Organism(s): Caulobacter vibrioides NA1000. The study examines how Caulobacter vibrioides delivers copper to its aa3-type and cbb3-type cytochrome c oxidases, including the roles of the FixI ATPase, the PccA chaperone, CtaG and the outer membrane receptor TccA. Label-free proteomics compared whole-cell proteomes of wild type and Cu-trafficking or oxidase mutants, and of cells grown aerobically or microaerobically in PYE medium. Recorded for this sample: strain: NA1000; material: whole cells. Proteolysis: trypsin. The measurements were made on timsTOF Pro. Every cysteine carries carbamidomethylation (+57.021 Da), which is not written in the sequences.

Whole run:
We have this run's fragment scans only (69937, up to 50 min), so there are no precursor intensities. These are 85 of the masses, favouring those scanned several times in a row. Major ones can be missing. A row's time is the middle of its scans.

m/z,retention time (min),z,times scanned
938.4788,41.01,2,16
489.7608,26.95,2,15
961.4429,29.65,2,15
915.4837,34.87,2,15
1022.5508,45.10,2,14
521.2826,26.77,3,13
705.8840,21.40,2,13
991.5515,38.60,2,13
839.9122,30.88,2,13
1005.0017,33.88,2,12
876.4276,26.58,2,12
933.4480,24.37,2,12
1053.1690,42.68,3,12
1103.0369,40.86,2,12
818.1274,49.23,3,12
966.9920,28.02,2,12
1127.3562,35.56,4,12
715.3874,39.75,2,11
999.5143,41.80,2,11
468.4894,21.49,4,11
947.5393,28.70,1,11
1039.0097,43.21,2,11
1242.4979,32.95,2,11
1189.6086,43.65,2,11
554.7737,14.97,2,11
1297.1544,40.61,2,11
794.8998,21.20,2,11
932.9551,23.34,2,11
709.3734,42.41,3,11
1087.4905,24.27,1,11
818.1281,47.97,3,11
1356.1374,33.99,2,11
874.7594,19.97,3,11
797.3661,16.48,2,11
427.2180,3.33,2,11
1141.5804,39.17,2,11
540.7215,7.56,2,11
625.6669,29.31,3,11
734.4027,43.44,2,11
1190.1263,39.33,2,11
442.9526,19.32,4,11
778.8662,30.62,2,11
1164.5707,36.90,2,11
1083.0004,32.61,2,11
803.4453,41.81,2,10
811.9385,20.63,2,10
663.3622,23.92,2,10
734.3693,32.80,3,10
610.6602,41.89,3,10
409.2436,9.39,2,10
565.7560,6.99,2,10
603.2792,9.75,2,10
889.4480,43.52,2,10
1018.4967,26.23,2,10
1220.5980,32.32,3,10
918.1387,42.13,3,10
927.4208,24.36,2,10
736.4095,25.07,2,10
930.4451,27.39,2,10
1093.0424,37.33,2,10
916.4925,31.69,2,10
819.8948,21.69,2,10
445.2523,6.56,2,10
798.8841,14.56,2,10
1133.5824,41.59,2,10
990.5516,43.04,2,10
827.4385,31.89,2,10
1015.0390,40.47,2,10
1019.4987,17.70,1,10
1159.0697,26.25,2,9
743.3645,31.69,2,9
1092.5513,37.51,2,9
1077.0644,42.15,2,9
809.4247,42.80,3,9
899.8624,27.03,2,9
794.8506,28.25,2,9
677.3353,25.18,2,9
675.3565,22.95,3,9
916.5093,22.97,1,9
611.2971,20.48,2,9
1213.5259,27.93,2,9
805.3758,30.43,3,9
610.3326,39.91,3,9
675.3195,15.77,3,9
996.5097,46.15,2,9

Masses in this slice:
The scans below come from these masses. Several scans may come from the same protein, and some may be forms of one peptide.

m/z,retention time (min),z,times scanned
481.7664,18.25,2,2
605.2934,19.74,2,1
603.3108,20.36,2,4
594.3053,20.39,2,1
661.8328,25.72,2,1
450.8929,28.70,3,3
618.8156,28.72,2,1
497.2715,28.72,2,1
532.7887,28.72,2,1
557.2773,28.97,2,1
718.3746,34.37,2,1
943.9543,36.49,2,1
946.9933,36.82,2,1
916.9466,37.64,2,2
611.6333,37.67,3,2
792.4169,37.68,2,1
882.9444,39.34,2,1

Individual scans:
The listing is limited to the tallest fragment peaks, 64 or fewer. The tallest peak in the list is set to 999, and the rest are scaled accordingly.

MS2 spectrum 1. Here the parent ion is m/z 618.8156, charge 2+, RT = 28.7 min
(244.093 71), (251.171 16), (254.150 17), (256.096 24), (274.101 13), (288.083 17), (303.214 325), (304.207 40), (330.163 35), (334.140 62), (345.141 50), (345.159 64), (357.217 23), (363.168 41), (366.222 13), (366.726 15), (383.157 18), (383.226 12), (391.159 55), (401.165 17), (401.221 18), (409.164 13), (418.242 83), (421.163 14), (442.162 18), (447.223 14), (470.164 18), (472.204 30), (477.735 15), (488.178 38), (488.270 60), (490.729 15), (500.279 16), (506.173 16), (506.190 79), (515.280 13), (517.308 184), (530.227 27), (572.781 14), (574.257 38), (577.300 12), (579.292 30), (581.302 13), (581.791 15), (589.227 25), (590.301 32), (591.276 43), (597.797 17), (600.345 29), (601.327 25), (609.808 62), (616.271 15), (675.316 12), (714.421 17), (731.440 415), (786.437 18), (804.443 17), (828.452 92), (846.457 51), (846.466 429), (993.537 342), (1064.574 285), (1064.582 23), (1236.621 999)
Annotated peaks: prec 1236.621; y7 846.466; y6 731.440; y8 993.537; y2 303.214; y9 1064.574; y4 517.308; y7-H2O 828.452; y3 418.242; b5 506.190; b3 244.093; int(DAF) 334.140; prec-H2O 2+ 609.808; y8-H2O 2+ 488.270; b4 391.159; a4 363.168; b5-H2O 488.178; int(DLT) 330.163; y10 2+ 590.301; y5-H2O 600.345; y5-NH3 601.327; y6-H2O 2+ 357.217; y6-NH3 714.421; y4-NH3 500.279; y10-NH3 2+ 581.791; int(AFDL) 447.223; y6 2+ 366.222; y10-H2O 2+ 581.302
Shortlist:
* GDAFDLTVDKR (99%)
Source protein: Autotransporter protein (CCNA_00290, A0A0H3C5K7)

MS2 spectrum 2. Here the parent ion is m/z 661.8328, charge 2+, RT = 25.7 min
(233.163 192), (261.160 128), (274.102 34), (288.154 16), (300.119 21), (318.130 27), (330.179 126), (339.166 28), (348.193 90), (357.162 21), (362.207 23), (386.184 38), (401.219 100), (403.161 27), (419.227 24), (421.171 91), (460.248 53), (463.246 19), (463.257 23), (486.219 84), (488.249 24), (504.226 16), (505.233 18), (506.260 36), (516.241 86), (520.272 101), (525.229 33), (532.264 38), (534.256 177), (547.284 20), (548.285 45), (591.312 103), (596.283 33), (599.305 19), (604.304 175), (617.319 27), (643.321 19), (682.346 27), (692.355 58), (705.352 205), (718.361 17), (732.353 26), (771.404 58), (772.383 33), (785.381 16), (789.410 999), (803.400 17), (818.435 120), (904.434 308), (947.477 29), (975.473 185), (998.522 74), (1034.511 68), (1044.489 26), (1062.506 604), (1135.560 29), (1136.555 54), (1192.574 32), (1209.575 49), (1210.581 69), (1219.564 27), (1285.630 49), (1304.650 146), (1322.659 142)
Annotated peaks: y8 789.410; y11 1062.506; y9 904.434; a2 233.163; y10 975.473; b5 534.256; prec 1322.659; b2 261.160; b3-H2O 330.179; y6 591.312; y5 520.272; b4-H2O 401.219; int(FSAD) 421.171; b3 348.193; b5-H2O 516.241; y12 M+1 1210.581; y8-H2O 771.404; y7 692.355; y12 1209.575; a5 506.260; int(SAD) 274.102; y8-NH3 772.383; y12-H2O 2+ 596.283; y11-H2O 1044.489; b7 732.353; b4 419.227; y10 2+ 488.249; y3 362.207; y4 463.246; b8 803.400; b8-H2O 785.381
Shortlist:
* LFSADPTAGTNTK (99%)
Source protein: Autotransporter protein (CCNA_00290, A0A0H3C5K7)

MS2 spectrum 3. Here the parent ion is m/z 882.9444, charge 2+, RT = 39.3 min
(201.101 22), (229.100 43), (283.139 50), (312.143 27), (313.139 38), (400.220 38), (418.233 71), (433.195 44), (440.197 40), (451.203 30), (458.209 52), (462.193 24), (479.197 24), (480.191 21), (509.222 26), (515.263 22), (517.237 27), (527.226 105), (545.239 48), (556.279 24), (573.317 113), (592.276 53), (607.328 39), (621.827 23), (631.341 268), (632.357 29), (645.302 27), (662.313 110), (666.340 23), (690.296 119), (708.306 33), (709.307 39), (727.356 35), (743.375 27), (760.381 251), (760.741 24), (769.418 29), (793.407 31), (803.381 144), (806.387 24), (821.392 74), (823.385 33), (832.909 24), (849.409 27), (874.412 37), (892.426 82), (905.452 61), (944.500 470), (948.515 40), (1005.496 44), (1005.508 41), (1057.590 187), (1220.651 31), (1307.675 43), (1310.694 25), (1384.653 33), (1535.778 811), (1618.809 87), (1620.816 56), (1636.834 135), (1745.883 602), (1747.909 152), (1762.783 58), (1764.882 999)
Annotated peaks: prec 1764.882; y15 1535.778; y10 944.500; y7 631.341; y8 760.381; y11 1057.590; b8-H2O 803.381; y16 1636.834; b7-H2O 690.296; b6-H2O 527.226; b17 1618.809; b9 892.426; b8 821.392; y4 418.233; b5 458.209; b6 545.239; y13 1307.675; int(PM) 229.100; b10 1005.508; b5-H2O 440.197; y4-H2O 400.220; b9-H2O 874.412; b7 708.306; y12 1220.651; int(PMSY) 479.197
Shortlist:
* AGTPMSYLALEGGVEAAK (99%)
Source protein: Autotransporter protein (CCNA_00290, A0A0H3C5K7)

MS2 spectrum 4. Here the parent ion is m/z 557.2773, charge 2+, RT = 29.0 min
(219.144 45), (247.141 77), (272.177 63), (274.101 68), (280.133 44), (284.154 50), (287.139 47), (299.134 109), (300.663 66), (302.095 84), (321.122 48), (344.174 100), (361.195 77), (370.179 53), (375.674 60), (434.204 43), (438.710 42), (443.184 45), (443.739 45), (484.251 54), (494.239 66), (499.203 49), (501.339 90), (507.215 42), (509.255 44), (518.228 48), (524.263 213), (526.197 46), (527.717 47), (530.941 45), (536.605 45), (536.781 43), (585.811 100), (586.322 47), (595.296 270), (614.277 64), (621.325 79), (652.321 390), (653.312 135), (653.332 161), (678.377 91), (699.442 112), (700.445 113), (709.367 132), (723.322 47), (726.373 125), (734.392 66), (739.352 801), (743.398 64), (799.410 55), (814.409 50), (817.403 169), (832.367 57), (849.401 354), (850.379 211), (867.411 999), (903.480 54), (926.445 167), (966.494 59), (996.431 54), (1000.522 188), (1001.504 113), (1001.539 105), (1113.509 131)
Annotated peaks: y7 867.411; y6 739.352; y5 652.321; y7-H2O 849.401; y4 595.296; y3 524.263; y7-NH3 850.379; y2-NH3 344.174; b2 247.141; y2 361.195; y8 966.494; y6 2+ 370.179; y7 2+ 434.204
Shortlist:
* FVQSGAYWR (99%)
Source protein: Autotransporter protein (CCNA_00290, A0A0H3C5K7)

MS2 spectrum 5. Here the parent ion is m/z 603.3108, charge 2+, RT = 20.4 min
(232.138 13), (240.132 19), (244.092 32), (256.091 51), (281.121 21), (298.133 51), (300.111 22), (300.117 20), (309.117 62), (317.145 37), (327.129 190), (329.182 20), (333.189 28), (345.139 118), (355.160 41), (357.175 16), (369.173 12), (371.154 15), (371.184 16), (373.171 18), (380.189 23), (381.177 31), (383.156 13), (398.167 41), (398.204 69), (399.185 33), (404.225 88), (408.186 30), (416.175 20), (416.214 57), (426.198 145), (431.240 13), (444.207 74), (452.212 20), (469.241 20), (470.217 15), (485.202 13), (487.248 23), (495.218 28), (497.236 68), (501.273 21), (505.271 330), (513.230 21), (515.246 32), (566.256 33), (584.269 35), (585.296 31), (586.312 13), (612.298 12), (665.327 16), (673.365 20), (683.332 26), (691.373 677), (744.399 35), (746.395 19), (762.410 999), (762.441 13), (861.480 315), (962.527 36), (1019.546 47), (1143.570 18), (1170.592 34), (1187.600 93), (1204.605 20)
Annotated peaks: y8 762.410; y7 691.373; y5 505.271; y9 861.480; b4-H2O 327.129; b5-H2O 426.198; b4 345.139; y4 404.225; b5 444.207; b6-H2O 497.236; a5 416.214; y11 1019.546; a4 317.145; y10 962.527; b7-H2O 584.269; y8-H2O 744.399; b3 244.092; b6 515.246; y3 333.189; b8-H2O 683.332; a6 487.248; y11-H2O 2+ 501.273; y7-H2O 673.365; int(GTVA) 329.182; int(DGTV) 373.171; y9 2+ 431.240; y2 232.138
Shortlist:
* ADGTVASVTATGR (99%)
Source protein: Autotransporter protein (CCNA_00290, A0A0H3C5K7)

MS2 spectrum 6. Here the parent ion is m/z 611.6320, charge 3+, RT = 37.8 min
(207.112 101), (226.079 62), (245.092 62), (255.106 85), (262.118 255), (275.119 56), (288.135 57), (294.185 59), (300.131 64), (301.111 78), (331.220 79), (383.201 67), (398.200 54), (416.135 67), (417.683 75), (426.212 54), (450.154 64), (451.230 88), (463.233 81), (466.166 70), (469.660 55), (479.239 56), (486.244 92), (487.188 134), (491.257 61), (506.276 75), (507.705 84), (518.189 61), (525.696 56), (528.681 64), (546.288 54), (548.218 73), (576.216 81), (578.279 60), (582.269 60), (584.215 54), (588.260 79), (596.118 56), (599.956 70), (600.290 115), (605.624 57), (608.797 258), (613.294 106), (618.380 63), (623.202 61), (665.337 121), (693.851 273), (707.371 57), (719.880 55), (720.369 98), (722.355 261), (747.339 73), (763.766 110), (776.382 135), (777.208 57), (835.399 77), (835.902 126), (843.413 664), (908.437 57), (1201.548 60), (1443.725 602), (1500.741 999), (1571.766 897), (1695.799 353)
Annotated peaks: y14 1500.741; y15 1571.766; y16 2+ 843.413; y13 1443.725; y12 2+ 693.851; y13 2+ 722.355; y10 2+ 608.797; b2 262.118; b6-NH3 487.188; y11 2+ 665.337; y10-NH3 2+ 600.290; y4-NH3 486.244; y7 2+ 463.233; y2 331.220; int(NAGG) 300.131; b2-NH3 245.092; prec-H2O 3+ 605.624; b10 908.437
Shortlist:
* FNAGGGLGYAFFQGDRR (99%)
Source protein: Autotransporter protein (CCNA_00290, A0A0H3C5K7)

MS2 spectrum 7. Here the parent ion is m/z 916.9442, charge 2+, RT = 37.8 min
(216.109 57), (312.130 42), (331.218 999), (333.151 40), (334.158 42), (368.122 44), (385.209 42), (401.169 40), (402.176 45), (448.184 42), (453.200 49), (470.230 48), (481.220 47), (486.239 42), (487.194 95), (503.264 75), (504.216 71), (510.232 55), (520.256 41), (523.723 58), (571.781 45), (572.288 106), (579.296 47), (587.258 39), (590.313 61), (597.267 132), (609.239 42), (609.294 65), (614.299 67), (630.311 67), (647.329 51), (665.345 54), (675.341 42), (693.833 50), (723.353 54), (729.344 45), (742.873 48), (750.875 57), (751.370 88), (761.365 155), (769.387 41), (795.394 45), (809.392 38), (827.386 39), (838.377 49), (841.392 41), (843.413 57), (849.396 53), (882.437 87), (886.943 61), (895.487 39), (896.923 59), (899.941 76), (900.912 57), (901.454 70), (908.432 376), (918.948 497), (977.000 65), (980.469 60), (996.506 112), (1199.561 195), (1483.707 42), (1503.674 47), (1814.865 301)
The same neutral mass as scan 6, in a different charge state and at about the same time. The peaks in common include scan 6's b10, y2, y11 2+ and y16 2+.
Annotated peaks: y2 331.218; b10 908.432; y10-NH3 1199.561; y6-NH3 761.365; y8 996.506; b6-NH3 487.194; y14 2+ M+1 751.370; y4 503.264; b6 504.216; y5-NH3 614.299; y14 2+ 750.875; y16 2+ 843.413; y11 2+ 665.345; y9-NH3 2+ 571.781; y4-NH3 486.239; y14-NH3 1483.707; int(FQGD) 448.184; b3 333.151
Shortlist:
* FNAGGGLGYAFFQGDRR (90%)
Source protein: Autotransporter protein (CCNA_00290, A0A0H3C5K7)

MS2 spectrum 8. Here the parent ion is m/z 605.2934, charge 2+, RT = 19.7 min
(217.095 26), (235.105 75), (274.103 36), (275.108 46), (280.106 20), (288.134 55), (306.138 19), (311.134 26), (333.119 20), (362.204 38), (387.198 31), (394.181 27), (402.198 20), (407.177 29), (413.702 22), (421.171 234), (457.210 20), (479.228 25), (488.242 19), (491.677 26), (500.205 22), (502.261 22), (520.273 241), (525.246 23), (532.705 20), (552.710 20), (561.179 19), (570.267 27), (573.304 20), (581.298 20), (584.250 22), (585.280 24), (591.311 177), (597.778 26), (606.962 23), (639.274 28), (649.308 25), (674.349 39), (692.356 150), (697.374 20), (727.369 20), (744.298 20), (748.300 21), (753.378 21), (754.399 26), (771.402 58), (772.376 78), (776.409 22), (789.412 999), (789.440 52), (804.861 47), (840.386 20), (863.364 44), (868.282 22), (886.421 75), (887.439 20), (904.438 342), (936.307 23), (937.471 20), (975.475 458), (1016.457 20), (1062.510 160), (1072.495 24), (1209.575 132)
Compared with scan 2, the neutral mass is about 113.08 Da lighter. The peaks in common include that scan's y5, y6, y7, y8, y9, y10, y10 2+ and y11. Shifted by that mass: that scan's b5 to 421.171 (b4 here).
Annotated peaks: y8 789.412; y10 975.475; y9 904.438; y5 520.273; b4 421.171; y6 591.311; y11 1062.510; y7 692.356; prec 1209.575; b2 235.105; y9-H2O 886.421; y8-H2O 771.402; b3-H2O 288.134; y7-H2O 674.349; y3 362.204; int(SAD) 274.103; b2-H2O 217.095; y5-H2O 502.261; y6-H2O 573.304; y10 2+ 488.242
Shortlist:
* FSADPTAGTNTK (99%)
Source protein: Autotransporter protein (CCNA_00290, A0A0H3C5K7)

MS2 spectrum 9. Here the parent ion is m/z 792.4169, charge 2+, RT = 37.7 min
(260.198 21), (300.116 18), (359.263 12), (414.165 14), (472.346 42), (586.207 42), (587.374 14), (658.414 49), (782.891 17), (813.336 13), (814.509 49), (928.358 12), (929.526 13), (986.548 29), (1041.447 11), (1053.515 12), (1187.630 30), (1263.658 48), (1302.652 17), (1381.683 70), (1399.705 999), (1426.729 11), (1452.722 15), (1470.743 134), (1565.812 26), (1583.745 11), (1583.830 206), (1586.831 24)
Annotated peaks: y14 1399.705; prec 1583.830; y15 1470.743; y14-H2O 1381.683; y6 658.414; y8 814.509; int(PDSNGD) 586.207; y4 472.346; y12 1187.630; y10 986.548; y2 260.198; int(PDS) 300.116; y13 1302.652; y15-H2O 1452.722; int(PDSN) 414.165; y5 587.374; y9 929.526; y3 359.263
Shortlist:
* IAPDSNGDGVADLVLK (99%)
Source protein: Autotransporter protein (CCNA_00290, A0A0H3C5K7)

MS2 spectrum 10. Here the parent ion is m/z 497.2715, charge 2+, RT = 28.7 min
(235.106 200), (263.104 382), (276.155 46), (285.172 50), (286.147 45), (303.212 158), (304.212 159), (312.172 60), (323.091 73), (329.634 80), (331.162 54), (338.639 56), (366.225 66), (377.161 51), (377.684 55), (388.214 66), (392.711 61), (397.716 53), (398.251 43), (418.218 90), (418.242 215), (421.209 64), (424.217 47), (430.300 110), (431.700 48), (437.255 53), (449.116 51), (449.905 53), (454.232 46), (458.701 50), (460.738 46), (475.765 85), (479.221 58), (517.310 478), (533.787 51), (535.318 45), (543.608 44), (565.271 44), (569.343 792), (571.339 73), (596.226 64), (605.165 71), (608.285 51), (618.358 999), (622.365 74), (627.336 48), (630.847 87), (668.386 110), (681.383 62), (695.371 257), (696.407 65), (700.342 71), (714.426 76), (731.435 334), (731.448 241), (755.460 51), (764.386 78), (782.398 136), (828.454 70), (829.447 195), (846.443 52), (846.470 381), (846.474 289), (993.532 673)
Relative to scan 1, the neutral mass is about 243.09 Da lighter. The peaks in common include scan 1's y2, y3, y4, y6 2+ and y7. Moved by the same mass: that scan's b5 to 263.104 (b2 here).
Annotated peaks: y5 618.358; prec 993.532; y4 517.310; b2 263.104; y7 846.470; y3 418.242; a2 235.106; y7-NH3 829.447; y2 303.212; y7-H2O 828.454; y6 2+ 366.225
Shortlist:
* FDLTVDKR (99%)
Source protein: Autotransporter protein (CCNA_00290, A0A0H3C5K7)

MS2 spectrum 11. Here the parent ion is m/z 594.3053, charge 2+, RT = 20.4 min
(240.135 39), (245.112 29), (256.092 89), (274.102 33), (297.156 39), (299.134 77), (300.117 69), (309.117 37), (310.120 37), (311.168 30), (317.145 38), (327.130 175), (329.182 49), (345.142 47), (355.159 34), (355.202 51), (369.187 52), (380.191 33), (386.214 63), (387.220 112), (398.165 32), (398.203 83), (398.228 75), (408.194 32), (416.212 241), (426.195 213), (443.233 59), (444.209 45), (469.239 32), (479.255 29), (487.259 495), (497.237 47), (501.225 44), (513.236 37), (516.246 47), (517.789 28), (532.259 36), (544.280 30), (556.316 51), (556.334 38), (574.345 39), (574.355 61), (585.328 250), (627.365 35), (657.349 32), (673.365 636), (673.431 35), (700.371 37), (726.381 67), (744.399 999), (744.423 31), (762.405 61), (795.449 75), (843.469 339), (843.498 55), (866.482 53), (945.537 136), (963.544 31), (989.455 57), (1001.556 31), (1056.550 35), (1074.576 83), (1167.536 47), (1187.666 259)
Annotated peaks: y8 744.399; y7 673.365; y5 487.259; y9 843.469; a5 416.212; b5-H2O 426.195; b4-H2O 327.130; int(DGT-H2O) 256.092; y8-H2O 726.381; y4 386.214; y4-NH3 369.187; int(GTVA) 329.182; b4 345.142; b6-H2O 497.237; b5 444.209; a4 317.145; int(DGT) 274.102
Shortlist:
* ADGTVASVTAT[Dehydrated]GR (35%)
Source protein: Autotransporter protein (CCNA_00290, A0A0H3C5K7), if the peptide is right

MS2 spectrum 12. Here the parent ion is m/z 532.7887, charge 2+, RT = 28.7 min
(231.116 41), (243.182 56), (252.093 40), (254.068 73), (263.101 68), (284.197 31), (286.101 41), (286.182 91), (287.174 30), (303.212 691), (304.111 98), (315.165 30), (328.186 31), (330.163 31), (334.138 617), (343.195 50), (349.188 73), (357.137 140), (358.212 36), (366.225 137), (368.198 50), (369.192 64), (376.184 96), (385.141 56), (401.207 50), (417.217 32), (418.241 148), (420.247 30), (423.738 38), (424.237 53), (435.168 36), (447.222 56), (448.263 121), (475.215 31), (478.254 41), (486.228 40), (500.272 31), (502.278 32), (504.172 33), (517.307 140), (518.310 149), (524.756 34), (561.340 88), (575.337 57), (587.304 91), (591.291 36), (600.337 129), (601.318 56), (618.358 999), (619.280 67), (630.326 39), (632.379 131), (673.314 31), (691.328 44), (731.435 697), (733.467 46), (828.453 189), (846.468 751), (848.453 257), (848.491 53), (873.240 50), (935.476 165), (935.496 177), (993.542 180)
Compared with scan 10, this peptide measures about 71.03 Da heavier. Recurring here: scan 10's y2, y3, y4, y5, y6 2+ and y7. Moved by the same mass: that scan's b2 to 334.138 (b3 here).
Annotated peaks: y5 618.358; y7 846.468; y6 731.435; y2 303.212; b3 334.138; y7-H2O 828.453; y8 993.542; y3 418.241; y4 517.307; y6 2+ 366.225; y5-H2O 600.337; int(FDL) 376.184; y2-NH3 286.182; int(FD) 263.101; b4 447.222; int(VDK) 343.195; y3-NH3 401.207; y7 2+ 423.738; int(DLT) 330.163
Shortlist:
* AFDLTVDKR (99%)
Source protein: Autotransporter protein (CCNA_00290, A0A0H3C5K7)

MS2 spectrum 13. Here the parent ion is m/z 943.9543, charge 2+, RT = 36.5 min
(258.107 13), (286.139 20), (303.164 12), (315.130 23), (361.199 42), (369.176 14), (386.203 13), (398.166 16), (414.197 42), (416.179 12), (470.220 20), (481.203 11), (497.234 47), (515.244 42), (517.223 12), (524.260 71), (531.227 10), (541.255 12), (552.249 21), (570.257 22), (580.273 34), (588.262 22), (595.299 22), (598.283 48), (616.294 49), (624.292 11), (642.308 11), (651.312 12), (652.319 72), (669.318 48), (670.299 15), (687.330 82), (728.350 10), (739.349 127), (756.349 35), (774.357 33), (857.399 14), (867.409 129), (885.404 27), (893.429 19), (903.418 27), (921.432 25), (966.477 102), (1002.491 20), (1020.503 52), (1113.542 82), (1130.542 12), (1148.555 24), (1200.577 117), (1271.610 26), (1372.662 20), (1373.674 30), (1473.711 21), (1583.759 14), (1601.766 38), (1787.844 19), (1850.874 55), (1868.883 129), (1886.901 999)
Relative to scan 4, the neutral mass is about 773.35 Da heavier. Shared peaks include scan 4's y2, y3, y4, y5, y6, y7 and y8. Moved by the same mass: that scan's b2 to 1020.503 (b10 here).
Annotated peaks: prec 1886.901; y7 867.409; y6 739.349; y10 1200.577; y8 966.477; y9 1113.542; b7 687.330; y5 652.319; y3 524.260; b10 1020.503; b6 616.294; b6-H2O 598.283; b7-H2O 669.318; b5-H2O 497.234; b4 414.197; y2 361.199; b5 515.244; y14 1601.766; b8-H2O 756.349; b8 774.357; y12 M+1 1373.674; y16-H2O 2+ 885.404; b9-H2O 903.418; y11 1271.610; b9 921.432; b11 1148.555; int(GEQ) 315.130; y4 595.299; y13 1473.711; y12 1372.662; b10-H2O 1002.491; b3 286.139; y16 1787.844; a9 893.429; b7-NH3 670.299; y15-NH3 2+ 857.399; y14-H2O 1583.759; int(EQ) 258.107; a4 386.203; int(GEQT) 416.179; b11-H2O 1130.542; y13-H2O 2+ 728.350
Shortlist:
* VGEQTTASFVQSGAYWR (99%)
Source protein: Autotransporter protein (CCNA_00290, A0A0H3C5K7)

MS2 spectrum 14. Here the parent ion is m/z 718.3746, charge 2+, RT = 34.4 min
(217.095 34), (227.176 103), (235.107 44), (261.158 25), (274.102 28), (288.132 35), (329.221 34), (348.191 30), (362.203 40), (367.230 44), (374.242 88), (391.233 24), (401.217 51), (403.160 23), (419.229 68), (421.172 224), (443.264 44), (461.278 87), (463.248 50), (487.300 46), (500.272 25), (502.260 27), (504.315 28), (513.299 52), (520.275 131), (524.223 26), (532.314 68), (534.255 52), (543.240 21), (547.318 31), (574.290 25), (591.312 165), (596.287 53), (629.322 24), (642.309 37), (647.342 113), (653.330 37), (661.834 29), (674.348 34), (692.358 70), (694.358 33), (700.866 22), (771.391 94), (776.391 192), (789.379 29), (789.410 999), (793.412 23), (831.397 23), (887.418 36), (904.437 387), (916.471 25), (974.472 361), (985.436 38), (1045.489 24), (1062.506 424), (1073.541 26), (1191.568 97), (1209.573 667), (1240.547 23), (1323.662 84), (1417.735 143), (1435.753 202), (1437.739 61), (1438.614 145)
Relative to scan 2, this peptide measures about 113.08 Da heavier. Shared peaks include that scan's y4, y5, y6, y7, y8, y9, y11 and y12. Moved by the same mass: that scan's b2 to 374.242 (b3 here), b3 to 461.278 (b4 here), b4 to 532.314 (b5 here), b5 to 647.342 (b6 here), b8 to 916.471 (b9 here).
Annotated peaks: y8 789.410; y12 1209.573; y11 1062.506; y9 904.437; int(FSAD) 421.172; y6 591.312; y5 520.275; b6 647.342; b2 227.176; y12-H2O 1191.568; y8-H2O 771.391; b3 374.242; b4 461.278; y7 692.358; b5 532.314; int(LFSA) 419.229; y12-H2O 2+ 596.287; y4 463.248; int(FS) 235.107; b4-H2O 443.264; y3 362.203; y13-NH3 2+ 653.330; y9-NH3 887.418; y7-H2O 674.348; int(FS-H2O) 217.095; int(LFS) 348.191; y13 2+ 661.834; a5 504.315; int(SAD) 274.102; y5-H2O 502.260; y6-NH3 574.290; int(LF) 261.158; b9 916.471; y11-NH3 1045.489; b6-H2O 629.322
Shortlist:
* LLFSADPTAGTNTK (99%)
Source protein: Autotransporter protein (CCNA_00290, A0A0H3C5K7)

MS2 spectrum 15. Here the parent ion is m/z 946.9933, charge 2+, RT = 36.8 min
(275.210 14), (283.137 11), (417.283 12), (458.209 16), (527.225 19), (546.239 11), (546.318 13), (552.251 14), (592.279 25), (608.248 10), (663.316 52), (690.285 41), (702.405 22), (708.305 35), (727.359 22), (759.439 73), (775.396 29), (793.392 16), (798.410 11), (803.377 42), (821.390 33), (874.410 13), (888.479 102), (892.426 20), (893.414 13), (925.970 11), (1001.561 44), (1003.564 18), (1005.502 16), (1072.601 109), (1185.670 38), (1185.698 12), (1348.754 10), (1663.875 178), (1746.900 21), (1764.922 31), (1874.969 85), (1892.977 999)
Against scan 3, the neutral mass is about 128.10 Da heavier. Recurring here: that scan's b5, b7, b8, b9 and b10. Shifted by that mass: scan 3's b17 to 1746.900 (b18 here), y4 to 546.318 (y5 here), y7 to 759.439 (y8 here), y8 to 888.479 (y9 here), y10 to 1072.601 (y11 here).
Annotated peaks: prec 1892.977; y16 1663.875; y11 1072.601; y9 888.479; y8 759.439; int(PMSYLA) 663.316; y10 1001.561; b8-H2O 803.377; b7-H2O 690.285; y12 1185.670; b7 708.305; b8 821.390; y17 1764.922; y15-NH3 2+ 775.396; int(PMSYL) 592.279; y7 702.405; b18 1746.900; b9 892.426; b6-H2O 527.225; b10 1005.502; a8 793.392; b5 458.209; y2 275.210; y5 546.318; b9-H2O 874.410; y4 417.283; y13 1348.754
Shortlist:
* AGTPMSYLALEGGVEAAKK (99%)
Source protein: Autotransporter protein (CCNA_00290, A0A0H3C5K7)

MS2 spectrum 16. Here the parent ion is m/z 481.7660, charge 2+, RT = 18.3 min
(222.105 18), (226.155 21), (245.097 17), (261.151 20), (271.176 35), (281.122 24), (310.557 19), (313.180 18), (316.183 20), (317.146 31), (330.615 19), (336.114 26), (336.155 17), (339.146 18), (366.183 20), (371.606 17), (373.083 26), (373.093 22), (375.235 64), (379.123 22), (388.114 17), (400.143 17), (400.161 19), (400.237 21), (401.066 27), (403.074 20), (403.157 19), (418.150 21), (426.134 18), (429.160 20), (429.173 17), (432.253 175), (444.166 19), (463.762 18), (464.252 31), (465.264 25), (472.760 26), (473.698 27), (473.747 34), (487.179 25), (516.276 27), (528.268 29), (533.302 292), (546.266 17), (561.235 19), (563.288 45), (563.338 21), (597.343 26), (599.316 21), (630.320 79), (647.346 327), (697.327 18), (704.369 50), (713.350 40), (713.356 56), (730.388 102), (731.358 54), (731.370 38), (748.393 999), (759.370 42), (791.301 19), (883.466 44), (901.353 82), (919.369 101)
Annotated peaks: y7 748.393; y6 647.346; y5 533.302; y4 432.253; y7-H2O 730.388; y6-NH3 630.320; y3 375.235; y7-NH3 731.370; y2-NH3 271.176; int(TNT) 317.146; y5-NH3 516.276; prec-H2O 2+ 472.760; b3 316.183; y7-NH3 2+ 366.183
Shortlist:
* TITNTGSIR (99%)
Source protein: Autotransporter protein (CCNA_00290, A0A0H3C5K7)

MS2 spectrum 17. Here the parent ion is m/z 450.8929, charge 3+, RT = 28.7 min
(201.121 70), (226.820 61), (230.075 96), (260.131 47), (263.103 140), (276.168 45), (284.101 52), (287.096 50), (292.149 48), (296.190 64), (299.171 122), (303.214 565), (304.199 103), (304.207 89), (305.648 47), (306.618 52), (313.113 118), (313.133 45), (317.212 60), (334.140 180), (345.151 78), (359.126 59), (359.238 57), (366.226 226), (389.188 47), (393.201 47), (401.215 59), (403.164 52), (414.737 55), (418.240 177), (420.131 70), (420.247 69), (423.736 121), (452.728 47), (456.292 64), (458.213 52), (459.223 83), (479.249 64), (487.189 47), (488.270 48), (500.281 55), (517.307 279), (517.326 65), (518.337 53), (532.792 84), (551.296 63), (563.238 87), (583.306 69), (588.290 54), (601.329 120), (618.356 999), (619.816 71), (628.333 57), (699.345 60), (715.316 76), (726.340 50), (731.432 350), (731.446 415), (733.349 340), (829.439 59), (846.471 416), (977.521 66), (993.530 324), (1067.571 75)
Against scan 1, this peptide measures about 114.04 Da heavier. Recurring here: scan 1's y2, y3, y4, y6, y6 2+, y7 and y8.
Annotated peaks: y5 618.356; y2 303.214; y7 846.471; y6 731.446; y8 993.530; y4 517.307; y6 2+ 366.226; int(DAF) 334.140; y3 418.240; int(FD) 263.103; y7 2+ 423.736; y5-NH3 601.329; int(GGD) 230.075; y9 2+ 532.792; b8-H2O 715.316; int(TV) 201.121; y7-NH3 829.439; y3-NH3 401.215; y7-H2O 2+ 414.737; y4-NH3 500.281; b4 287.096; y8-H2O 2+ 488.270; b6-H2O 487.189
Shortlist:
* GGGDAFDLTVDKR (99%)
Source protein: Autotransporter protein (CCNA_00290, A0A0H3C5K7)

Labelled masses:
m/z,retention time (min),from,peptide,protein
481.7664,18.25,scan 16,TITNTGSIR,Autotransporter protein (A0A0H3C5K7)
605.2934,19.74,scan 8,FSADPTAGTNTK,Autotransporter protein (A0A0H3C5K7)
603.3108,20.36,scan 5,ADGTVASVTATGR,Autotransporter protein (A0A0H3C5K7)
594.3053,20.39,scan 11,ADGTVASVTAT[Dehydrated]GR (only a guess),"Autotransporter protein (A0A0H3C5K7), if the peptide is right"
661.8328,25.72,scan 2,LFSADPTAGTNTK,Autotransporter protein (A0A0H3C5K7)
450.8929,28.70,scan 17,GGGDAFDLTVDKR,Autotransporter protein (A0A0H3C5K7)
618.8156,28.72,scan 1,GDAFDLTVDKR,Autotransporter protein (A0A0H3C5K7)
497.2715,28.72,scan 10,FDLTVDKR,Autotransporter protein (A0A0H3C5K7)
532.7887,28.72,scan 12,AFDLTVDKR,Autotransporter protein (A0A0H3C5K7)
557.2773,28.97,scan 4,FVQSGAYWR,Autotransporter protein (A0A0H3C5K7)
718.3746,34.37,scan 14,LLFSADPTAGTNTK,Autotransporter protein (A0A0H3C5K7)
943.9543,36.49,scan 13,VGEQTTASFVQSGAYWR,Autotransporter protein (A0A0H3C5K7)
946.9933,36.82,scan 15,AGTPMSYLALEGGVEAAKK,Autotransporter protein (A0A0H3C5K7)
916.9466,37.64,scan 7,FNAGGGLGYAFFQGDRR,Autotransporter protein (A0A0H3C5K7)
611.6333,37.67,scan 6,FNAGGGLGYAFFQGDRR,Autotransporter protein (A0A0H3C5K7)
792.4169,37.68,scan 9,IAPDSNGDGVADLVLK,Autotransporter protein (A0A0H3C5K7)
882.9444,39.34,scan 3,AGTPMSYLALEGGVEAAK,Autotransporter protein (A0A0H3C5K7)

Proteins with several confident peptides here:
- Scans 1, 2, 3, 4, 5, 6, 7, 8, 9, 10, 12, 13, 14, 15, 16 and 17: 15 peptides of Autotransporter protein (CCNA_00290, A0A0H3C5K7). These scans cover residues 475-483, 493-505, 636-649, 865-881, 889-905, 907-922, 969-981 and 1053-1071 of its 1085 residues. Scan 11 may belong here too.